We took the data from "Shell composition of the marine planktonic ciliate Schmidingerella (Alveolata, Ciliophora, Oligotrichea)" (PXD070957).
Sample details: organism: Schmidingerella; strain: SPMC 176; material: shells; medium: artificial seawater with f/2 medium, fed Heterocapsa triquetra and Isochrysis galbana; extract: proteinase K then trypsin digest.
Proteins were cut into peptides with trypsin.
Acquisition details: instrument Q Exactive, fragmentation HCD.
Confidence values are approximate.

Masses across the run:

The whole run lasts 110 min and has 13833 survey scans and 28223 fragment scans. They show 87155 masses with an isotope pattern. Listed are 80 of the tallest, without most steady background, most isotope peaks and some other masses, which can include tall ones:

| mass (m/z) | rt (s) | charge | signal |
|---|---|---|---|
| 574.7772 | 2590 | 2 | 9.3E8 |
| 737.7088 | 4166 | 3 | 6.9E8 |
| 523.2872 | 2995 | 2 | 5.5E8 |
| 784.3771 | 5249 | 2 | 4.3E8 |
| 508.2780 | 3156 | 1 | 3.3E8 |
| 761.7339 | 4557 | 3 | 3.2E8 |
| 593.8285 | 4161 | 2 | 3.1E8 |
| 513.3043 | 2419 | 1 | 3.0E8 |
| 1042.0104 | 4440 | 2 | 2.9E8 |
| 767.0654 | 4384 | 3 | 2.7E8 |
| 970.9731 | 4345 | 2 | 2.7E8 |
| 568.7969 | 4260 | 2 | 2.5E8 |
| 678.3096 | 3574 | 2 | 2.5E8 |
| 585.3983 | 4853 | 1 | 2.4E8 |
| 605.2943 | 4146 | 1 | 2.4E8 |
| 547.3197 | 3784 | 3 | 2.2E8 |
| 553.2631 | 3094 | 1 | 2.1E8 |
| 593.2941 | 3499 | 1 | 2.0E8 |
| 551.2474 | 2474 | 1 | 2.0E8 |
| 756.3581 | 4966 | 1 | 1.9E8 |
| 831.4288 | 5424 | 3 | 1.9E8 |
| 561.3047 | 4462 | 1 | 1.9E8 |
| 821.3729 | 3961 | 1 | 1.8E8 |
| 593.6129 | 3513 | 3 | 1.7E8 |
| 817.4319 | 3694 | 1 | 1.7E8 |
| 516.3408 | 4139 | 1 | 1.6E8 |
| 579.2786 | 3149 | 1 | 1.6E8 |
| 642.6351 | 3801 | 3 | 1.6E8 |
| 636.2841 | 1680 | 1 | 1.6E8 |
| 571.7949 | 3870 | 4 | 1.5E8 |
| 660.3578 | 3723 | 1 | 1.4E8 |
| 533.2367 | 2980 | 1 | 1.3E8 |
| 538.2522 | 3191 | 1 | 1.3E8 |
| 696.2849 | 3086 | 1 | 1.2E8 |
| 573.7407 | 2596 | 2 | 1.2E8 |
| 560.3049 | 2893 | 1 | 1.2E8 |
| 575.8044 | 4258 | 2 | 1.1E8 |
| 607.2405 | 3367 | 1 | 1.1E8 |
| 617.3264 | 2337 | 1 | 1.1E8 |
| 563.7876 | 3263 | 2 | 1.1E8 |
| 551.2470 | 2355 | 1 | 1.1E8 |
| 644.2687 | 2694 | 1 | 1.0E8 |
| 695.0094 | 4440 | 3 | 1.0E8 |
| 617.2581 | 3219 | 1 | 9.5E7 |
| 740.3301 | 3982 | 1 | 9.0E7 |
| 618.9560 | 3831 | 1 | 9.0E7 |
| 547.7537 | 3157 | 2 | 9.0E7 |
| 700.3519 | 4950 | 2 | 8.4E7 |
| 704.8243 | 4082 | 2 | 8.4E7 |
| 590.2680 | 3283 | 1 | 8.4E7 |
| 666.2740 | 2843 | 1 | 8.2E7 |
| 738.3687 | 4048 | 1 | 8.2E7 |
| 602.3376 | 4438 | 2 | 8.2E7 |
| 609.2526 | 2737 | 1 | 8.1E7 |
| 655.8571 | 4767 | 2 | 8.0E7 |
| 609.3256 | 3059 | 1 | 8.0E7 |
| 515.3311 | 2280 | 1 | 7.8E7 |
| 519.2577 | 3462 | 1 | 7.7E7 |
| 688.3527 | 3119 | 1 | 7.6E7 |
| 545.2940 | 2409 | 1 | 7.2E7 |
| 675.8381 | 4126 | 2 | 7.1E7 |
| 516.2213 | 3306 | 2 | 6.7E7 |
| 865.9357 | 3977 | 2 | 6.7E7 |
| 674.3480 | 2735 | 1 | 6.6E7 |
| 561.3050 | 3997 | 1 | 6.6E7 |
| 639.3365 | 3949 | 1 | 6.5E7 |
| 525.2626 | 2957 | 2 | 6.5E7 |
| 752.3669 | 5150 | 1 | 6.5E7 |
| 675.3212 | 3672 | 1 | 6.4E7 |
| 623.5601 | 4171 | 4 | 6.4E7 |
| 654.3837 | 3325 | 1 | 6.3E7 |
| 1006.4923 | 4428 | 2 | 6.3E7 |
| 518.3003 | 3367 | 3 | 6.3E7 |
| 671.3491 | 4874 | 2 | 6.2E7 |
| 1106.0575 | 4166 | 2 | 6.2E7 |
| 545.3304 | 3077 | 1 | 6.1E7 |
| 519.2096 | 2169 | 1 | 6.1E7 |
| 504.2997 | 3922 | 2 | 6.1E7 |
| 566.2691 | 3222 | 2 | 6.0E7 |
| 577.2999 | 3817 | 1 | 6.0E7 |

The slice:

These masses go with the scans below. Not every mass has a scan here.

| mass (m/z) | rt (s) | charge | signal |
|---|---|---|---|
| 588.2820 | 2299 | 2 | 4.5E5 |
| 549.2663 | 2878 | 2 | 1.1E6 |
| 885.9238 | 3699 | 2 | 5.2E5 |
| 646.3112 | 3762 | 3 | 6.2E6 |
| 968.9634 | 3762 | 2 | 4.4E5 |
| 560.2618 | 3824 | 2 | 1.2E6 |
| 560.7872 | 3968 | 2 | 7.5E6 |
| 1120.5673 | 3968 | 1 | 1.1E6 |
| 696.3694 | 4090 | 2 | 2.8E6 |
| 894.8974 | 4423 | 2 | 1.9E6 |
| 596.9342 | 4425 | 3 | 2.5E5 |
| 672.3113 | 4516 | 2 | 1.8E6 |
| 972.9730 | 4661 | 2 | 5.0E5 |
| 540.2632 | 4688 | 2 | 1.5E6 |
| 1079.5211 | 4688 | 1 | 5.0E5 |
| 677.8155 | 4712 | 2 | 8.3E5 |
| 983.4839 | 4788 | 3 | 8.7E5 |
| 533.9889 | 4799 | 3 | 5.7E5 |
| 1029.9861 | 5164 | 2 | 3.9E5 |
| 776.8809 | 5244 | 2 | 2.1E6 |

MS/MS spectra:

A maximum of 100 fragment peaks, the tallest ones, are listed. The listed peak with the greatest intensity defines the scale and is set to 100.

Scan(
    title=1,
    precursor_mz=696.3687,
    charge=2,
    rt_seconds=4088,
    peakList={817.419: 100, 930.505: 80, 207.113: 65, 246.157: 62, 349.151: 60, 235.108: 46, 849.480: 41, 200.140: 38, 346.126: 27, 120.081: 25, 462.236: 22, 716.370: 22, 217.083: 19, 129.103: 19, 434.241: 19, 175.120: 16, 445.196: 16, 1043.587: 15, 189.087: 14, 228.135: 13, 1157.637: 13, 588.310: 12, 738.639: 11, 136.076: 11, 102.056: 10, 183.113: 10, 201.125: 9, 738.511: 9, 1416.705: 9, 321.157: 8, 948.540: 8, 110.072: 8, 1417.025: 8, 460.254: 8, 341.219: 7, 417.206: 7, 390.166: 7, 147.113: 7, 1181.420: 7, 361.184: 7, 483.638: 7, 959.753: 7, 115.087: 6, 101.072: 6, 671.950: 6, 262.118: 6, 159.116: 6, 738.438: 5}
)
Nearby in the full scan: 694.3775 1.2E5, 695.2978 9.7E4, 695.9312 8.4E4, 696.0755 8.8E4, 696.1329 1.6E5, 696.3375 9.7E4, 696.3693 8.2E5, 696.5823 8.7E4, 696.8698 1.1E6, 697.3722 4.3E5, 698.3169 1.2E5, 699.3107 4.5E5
Putative peptide: SFNIITQQVDAR - high, 99%
Peak assignments:
175.120: y1
246.157: y2
361.184: y3
460.254: y4
588.310: y5
716.370: y6
817.419: y7
930.505: y8
1043.587: y9
1157.637: y10
235.108: b2
349.151: b3
462.236: b4
207.113: a2
321.157: a3
434.241: a4
200.140: int. NI-CO
228.135: int. NI
262.118: int. FN
341.219: int. NII
101.072: Q immonium
120.081: F immonium

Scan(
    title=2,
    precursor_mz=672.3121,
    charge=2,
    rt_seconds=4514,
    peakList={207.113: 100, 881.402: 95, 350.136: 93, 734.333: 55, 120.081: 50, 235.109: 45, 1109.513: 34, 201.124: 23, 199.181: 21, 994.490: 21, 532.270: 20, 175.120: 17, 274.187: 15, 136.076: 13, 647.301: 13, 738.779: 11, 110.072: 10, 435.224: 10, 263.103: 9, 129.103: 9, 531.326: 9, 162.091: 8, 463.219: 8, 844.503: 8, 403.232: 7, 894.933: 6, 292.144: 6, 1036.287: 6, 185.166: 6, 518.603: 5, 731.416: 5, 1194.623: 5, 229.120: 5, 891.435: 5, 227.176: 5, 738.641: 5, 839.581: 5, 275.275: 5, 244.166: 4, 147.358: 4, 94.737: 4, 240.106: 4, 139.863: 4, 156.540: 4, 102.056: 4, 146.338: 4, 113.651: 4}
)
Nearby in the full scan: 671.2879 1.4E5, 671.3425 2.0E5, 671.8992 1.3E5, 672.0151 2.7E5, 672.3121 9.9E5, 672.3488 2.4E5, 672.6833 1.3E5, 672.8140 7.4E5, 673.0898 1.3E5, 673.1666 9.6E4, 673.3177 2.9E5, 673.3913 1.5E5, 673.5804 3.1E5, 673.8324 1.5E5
Putative peptide: SFDIFSDEEVR - high, 99%
Peak assignments:
175.120: y1
274.187: y2
403.232: y3
532.270: y4
647.301: y5
734.333: y6
881.402: y7
994.490: y8
1109.513: y9
235.109: b2
350.136: b3
463.219: b4
207.113: a2
435.224: a4
201.124: int. DI-CO
229.120: int. DI
263.103: int. FD
102.056: E immonium
120.081: F immonium

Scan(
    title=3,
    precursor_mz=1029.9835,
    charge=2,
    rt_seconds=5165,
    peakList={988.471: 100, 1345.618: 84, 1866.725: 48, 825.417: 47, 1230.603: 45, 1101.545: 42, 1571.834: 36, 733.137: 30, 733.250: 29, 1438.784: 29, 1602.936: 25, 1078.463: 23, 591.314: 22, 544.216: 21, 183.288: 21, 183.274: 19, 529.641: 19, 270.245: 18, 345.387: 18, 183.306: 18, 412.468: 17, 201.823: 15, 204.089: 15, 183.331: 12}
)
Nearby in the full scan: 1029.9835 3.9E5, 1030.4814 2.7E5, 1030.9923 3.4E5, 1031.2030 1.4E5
Putative peptide: LEGEDGLDEIYSFSESLR - fairly high, 90%
Peak assignments:
591.314: y5
825.417: y7
988.471: y8
1101.545: y9
1230.603: y10
1345.618: y11
544.216: b5

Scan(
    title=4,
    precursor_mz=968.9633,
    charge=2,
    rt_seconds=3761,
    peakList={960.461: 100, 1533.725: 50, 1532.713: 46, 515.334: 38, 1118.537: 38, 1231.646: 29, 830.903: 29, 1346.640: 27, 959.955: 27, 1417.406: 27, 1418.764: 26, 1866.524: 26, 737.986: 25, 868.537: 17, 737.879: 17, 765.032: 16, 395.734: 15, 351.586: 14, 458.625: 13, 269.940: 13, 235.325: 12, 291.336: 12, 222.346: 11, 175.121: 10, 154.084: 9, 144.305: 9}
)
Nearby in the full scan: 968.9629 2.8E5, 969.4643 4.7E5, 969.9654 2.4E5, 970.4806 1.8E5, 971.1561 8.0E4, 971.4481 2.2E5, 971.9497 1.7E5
Putative peptide: EFKGEDLTEEEDGGIIR - fairly high, 90%
Peak assignments:
175.121: y1
515.334: y5
1118.537: y10
1346.640: y12
1532.713: y14
830.903: y15 2+
959.955: parent-H2O 2+
960.461: parent-NH3 2+
1533.725: y14 isotope

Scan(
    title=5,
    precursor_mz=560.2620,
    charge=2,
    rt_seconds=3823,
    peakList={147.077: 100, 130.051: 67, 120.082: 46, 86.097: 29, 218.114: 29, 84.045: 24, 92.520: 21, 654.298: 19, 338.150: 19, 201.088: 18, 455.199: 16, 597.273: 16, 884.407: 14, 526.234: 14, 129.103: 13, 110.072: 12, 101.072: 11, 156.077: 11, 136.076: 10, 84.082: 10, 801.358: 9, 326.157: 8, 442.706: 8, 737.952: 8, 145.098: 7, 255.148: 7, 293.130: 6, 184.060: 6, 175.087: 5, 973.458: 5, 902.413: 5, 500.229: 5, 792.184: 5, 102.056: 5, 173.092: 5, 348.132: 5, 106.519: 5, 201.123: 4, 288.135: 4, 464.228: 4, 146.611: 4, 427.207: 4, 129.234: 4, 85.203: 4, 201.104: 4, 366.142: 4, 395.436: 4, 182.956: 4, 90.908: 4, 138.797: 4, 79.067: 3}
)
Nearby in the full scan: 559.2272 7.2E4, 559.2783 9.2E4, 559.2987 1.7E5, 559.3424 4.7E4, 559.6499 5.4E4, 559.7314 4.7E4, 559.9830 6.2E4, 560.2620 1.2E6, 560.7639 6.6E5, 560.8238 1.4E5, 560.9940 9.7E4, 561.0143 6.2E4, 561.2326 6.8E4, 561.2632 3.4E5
Putative peptide: PPMEAAGFTAQ - high, 99%
Peak assignments:
147.077: y1
218.114: y2
326.157: b3
455.199: b4
526.234: b5
597.273: b6
654.298: b7
801.358: b8
902.413: b9
973.458: b10
130.051: y1-NH3
201.088: y2-NH3
884.407: b9-H2O
145.098: int. TA-CO
173.092: int. TA
84.045: E-H2O immonium
101.072: Q immonium
102.056: E immonium
120.082: F immonium

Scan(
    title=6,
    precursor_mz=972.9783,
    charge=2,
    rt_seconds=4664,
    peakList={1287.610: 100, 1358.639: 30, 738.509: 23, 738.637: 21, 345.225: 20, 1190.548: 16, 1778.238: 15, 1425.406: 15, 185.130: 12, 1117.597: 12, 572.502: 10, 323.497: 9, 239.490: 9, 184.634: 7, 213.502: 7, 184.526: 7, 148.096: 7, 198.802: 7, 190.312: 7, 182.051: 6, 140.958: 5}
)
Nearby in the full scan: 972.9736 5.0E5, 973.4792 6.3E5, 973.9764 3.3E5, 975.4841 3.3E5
Putative peptide: LAATTEAPGEYFFSDGIR - fairly high, 90%
Peak assignments:
345.225: y3
1190.548: y10
1287.610: y11
1358.639: y12
185.130: b2

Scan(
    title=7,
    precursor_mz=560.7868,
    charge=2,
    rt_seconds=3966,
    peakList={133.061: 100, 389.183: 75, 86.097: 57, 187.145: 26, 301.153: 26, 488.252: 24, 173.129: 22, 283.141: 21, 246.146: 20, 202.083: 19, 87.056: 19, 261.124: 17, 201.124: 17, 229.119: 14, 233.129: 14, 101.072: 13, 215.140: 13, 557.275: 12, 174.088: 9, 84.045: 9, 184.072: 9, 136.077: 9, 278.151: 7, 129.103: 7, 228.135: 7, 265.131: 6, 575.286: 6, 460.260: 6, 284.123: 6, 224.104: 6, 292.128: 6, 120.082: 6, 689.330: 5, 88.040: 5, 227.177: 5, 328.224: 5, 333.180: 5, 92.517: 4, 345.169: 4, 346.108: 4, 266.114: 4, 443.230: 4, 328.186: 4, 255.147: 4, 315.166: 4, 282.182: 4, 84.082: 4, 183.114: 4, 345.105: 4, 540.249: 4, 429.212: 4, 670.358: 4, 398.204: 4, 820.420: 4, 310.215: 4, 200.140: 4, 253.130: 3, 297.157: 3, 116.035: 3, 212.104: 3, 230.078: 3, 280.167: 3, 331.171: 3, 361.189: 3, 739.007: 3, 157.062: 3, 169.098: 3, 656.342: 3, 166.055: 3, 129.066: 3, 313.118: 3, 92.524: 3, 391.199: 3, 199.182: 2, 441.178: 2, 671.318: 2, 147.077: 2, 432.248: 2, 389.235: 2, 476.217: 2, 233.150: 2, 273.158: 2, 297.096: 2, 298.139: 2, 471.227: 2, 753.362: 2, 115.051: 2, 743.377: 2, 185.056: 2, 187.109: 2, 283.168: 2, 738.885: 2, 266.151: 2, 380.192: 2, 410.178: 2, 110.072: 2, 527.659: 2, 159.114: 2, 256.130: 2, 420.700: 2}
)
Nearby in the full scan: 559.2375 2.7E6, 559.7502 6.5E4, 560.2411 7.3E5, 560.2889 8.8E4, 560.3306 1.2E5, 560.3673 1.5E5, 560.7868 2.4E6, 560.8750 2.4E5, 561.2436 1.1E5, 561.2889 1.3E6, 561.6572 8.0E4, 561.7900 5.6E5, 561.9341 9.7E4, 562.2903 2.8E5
Putative peptide: NSVPYQVSLN - high, 99%
Peak assignments:
133.061: y1
246.146: y2
333.180: y3
432.248: y4
820.420: y7
202.083: b2
301.153: b3
398.204: b4
689.330: b6
115.051: y1-H2O
116.035: y1-NH3
228.135: y2-H2O
229.119: y2-NH3
315.166: y3-H2O
184.072: b2-H2O
185.056: b2-NH3
283.141: b3-H2O
284.123: b3-NH3
380.192: b4-H2O
671.318: b6-H2O
87.056: a1
174.088: a2
273.158: a3
159.114: int. SV-CO
169.098: int. SV-H2O
173.129: int. SL-CO
183.114: int. SL-H2O
187.109: int. SV
201.124: int. SL
233.129: int. PY-CO
261.124: int. PY
292.128: int. YQ
389.183: int. PYQ
391.199: int. YQV
488.252: int. VPYQ
575.286: int. PYQVS
84.045: Q-NH3 immonium
86.097: L/I immonium
101.072: Q immonium
136.077: Y immonium

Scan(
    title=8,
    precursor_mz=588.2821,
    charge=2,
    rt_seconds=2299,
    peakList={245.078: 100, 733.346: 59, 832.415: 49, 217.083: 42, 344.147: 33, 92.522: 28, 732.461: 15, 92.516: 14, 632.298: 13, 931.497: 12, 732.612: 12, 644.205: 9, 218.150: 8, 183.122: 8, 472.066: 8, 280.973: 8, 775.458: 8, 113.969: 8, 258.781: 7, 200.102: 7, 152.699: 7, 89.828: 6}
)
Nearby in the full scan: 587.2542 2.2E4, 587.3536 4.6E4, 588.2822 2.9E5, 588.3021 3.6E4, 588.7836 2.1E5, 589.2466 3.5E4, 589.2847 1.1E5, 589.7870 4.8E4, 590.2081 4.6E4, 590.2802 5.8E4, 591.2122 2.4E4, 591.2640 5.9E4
Putative peptide: DEVVVQEDSR - fairly high, 90%
Peak assignments:
733.346: y6
832.415: y7
931.497: y8
245.078: b2
344.147: b3
217.083: a2

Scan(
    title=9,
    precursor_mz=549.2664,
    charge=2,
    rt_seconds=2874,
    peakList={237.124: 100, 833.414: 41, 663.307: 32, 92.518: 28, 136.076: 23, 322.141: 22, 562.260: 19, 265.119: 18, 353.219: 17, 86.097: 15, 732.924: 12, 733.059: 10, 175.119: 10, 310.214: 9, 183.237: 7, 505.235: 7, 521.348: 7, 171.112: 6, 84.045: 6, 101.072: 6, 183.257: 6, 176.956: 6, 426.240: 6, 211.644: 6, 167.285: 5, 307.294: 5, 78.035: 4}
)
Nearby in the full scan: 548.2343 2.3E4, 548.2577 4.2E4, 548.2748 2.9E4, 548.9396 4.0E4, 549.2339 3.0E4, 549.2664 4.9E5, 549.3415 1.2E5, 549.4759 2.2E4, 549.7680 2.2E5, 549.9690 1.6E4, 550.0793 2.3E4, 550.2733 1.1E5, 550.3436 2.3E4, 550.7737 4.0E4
Putative peptide: TYGLTGSQDR - high, 99%
Peak assignments:
175.119: y1
505.235: y4
562.260: y5
663.307: y6
833.414: y8
265.119: b2
322.141: b3
237.124: a2
171.112: int. GL
84.045: Q-NH3 immonium
86.097: L/I immonium
101.072: Q immonium
136.076: Y immonium

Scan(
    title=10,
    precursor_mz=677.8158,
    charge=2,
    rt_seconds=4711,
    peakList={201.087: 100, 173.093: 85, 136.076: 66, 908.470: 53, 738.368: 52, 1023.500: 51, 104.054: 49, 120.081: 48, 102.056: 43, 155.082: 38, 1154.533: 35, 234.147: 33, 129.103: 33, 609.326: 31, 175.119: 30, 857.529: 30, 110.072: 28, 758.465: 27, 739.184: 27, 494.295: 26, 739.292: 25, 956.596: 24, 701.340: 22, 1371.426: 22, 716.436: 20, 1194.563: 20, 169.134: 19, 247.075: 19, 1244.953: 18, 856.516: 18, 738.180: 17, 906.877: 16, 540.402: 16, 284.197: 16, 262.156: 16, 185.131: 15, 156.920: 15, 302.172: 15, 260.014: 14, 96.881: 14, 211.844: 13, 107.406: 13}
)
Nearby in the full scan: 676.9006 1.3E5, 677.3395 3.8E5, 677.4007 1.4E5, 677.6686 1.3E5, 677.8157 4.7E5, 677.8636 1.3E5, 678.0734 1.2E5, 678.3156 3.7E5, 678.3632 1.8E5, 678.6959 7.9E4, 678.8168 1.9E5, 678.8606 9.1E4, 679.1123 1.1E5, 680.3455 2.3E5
Putative peptide: AEMDGLEDFLSK - high, 99%
Peak assignments:
234.147: y2
494.295: y4
609.326: y5
738.368: y6
908.470: y8
1023.500: y9
1154.533: y10
201.087: b2
129.103: y1-H2O
173.093: a2
247.075: int. MD
102.056: E immonium
104.054: M immonium
120.081: F immonium

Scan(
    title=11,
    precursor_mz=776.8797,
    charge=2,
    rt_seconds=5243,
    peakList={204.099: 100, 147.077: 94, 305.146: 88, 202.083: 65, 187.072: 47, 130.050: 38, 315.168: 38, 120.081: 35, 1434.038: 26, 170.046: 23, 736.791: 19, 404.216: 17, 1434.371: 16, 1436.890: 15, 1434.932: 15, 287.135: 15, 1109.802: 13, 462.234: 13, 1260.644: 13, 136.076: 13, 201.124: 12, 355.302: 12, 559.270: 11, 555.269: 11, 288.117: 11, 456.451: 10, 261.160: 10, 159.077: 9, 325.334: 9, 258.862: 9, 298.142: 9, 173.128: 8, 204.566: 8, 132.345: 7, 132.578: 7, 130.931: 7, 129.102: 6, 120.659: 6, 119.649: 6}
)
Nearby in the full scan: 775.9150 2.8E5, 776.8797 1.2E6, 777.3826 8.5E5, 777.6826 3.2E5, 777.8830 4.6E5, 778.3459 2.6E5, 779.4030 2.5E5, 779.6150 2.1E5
Putative peptide: SNLFEDATSALVTGQ - high, 99%
Peak assignments:
147.077: y1
204.099: y2
305.146: y3
404.216: y4
202.083: b2
315.168: b3
462.234: b4
130.050: y1-NH3
187.072: y2-NH3
287.135: y3-H2O
288.117: y3-NH3
298.142: b3-NH3
159.077: int. SA
173.128: int. VT-CO
201.124: int. VT
261.160: int. LF
120.081: F immonium

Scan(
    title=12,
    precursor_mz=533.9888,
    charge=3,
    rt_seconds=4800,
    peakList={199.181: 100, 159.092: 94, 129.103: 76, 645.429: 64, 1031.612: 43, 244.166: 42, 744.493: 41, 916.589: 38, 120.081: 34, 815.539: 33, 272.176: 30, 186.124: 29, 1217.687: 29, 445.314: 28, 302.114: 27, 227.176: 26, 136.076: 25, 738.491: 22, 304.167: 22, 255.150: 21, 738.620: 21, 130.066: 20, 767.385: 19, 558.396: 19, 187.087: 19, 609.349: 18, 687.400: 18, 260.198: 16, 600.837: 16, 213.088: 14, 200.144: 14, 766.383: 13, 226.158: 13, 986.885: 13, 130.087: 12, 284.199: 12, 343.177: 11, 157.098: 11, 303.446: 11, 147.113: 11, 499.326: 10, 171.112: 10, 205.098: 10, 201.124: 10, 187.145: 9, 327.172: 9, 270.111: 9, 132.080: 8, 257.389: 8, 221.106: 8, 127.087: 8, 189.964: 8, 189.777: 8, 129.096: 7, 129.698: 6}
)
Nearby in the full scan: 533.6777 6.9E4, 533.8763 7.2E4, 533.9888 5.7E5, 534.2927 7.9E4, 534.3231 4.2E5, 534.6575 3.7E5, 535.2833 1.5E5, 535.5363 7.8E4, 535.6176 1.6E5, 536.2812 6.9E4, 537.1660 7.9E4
Putative peptide: ILGVWDTAVSLGKLK - high, 99%
Peak assignments:
147.113: y1
260.198: y2
445.314: y4
558.396: y5
645.429: y6
744.493: y7
815.539: y8
916.589: y9
1031.612: y10
1217.687: y11
609.349: y11 2+
687.400: y13 2+
227.176: b2
284.199: b3
129.103: y1-H2O
130.087: y1-NH3
600.837: y11-NH3 2+
199.181: a2
157.098: int. GV
171.112: int. LG
186.124: int. GK
201.124: int. SL
302.114: int. WD
343.177: int. GVW
159.092: W immonium

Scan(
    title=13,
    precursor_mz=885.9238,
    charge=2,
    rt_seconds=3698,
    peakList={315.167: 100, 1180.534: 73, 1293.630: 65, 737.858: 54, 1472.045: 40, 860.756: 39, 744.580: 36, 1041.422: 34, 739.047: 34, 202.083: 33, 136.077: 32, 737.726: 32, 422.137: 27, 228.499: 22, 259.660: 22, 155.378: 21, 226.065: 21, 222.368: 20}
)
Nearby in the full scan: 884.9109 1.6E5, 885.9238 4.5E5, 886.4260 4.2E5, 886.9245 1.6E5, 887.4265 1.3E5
Putative peptide: NSLYLQM(+15.99)NSLRAEDT - medium, 80%; something else - very low, 20%
Peak assignments:
1180.534: y10
1293.630: y11
202.083: b2
315.167: b3
136.077: Y immonium

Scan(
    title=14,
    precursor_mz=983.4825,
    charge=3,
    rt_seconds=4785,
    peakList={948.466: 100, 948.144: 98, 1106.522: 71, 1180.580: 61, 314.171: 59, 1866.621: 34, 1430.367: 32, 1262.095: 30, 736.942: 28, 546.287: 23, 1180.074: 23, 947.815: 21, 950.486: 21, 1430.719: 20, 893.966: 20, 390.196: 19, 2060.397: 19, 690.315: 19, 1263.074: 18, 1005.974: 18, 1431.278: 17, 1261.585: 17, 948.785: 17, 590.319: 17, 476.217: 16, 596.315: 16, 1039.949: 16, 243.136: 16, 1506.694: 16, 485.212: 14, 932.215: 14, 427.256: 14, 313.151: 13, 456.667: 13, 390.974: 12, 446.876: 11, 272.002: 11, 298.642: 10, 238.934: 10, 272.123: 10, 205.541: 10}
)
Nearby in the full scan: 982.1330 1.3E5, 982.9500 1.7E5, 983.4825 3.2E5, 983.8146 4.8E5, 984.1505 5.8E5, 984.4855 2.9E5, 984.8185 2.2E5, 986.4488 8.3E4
Putative peptide: ALEIYFPSQYVDQAELEKYDGVDAGK - low, 60%; something else - low, 40%
Peak assignments:
390.196: y4
546.287: y6
1106.522: y20 2+
1180.074: y21 2+
1261.585: y22 2+
314.171: b3
427.256: b4
590.319: b5
1005.974: y18-NH3 2+
272.123: int. DGV
313.151: int. PSQ
476.217: int. PSQY
1180.580: y21 2+ isotope
1262.095: y22 2+ isotope

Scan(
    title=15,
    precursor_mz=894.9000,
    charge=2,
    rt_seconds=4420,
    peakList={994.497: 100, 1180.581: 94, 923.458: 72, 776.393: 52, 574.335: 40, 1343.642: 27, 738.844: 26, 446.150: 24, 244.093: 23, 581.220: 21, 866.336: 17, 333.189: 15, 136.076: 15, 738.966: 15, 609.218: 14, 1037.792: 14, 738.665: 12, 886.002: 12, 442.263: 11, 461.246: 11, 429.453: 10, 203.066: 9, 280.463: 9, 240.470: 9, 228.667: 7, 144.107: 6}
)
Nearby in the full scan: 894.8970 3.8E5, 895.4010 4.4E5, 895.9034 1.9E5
Putative peptide: SDDQYWAFSDIQTGR - high, 99%
Peak assignments:
333.189: y3
461.246: y4
574.335: y5
776.393: y7
923.458: y8
994.497: y9
1180.581: y10
1343.642: y11
203.066: b2
446.150: b4
609.218: b5
866.336: b7
581.220: a5
244.093: int. DQ
136.076: Y immonium

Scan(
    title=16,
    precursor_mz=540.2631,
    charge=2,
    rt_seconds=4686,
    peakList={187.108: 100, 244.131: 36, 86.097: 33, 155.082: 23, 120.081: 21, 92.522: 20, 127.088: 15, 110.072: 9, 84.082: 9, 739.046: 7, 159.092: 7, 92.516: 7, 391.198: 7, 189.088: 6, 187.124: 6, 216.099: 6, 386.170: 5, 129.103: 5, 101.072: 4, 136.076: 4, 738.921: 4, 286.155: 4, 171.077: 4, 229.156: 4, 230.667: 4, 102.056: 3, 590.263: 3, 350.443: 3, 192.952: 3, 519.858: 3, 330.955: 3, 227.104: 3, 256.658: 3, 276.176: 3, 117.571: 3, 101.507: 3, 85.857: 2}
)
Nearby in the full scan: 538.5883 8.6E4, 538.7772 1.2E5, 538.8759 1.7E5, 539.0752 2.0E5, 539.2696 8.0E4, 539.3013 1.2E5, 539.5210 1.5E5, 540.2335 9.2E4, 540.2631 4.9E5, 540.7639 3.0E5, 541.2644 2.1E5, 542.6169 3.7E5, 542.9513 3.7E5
Putative peptide: TSSQWVFGPA - high, 99%
Peak assignments:
187.108: y2
244.131: y3
391.198: y4
189.088: b2
590.263: b5
171.077: b2-H2O
386.170: b4-H2O
127.088: int. GP-CO
155.082: int. GP
216.099: int. SQ
286.155: int. WV
101.072: Q immonium
120.081: F immonium
159.092: W immonium

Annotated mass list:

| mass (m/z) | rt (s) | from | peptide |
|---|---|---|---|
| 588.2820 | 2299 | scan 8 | DEVVVQEDSR |
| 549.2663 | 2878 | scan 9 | TYGLTGSQDR |
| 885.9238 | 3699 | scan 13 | NSLYLQM(+15.99)NSLRAEDT (uncertain) |
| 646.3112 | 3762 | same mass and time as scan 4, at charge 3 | EFKGEDLTEEEDGGIIR |
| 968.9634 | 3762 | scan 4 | EFKGEDLTEEEDGGIIR |
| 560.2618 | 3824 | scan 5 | PPMEAAGFTAQ |
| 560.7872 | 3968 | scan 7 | NSVPYQVSLN |
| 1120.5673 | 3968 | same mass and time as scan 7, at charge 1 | NSVPYQVSLN |
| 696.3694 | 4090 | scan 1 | SFNIITQQVDAR |
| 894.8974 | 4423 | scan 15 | SDDQYWAFSDIQTGR |
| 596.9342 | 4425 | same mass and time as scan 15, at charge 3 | SDDQYWAFSDIQTGR |
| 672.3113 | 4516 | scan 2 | SFDIFSDEEVR |
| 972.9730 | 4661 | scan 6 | LAATTEAPGEYFFSDGIR |
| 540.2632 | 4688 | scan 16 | TSSQWVFGPA |
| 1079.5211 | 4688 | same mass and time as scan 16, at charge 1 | TSSQWVFGPA |
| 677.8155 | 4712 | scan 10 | AEMDGLEDFLSK |
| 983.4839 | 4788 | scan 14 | ALEIYFPSQYVDQAELEKYDGVDAGK (uncertain) |
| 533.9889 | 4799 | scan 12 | ILGVWDTAVSLGKLK |
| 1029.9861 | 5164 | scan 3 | LEGEDGLDEIYSFSESLR |
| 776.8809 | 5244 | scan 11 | SNLFEDATSALVTGQ |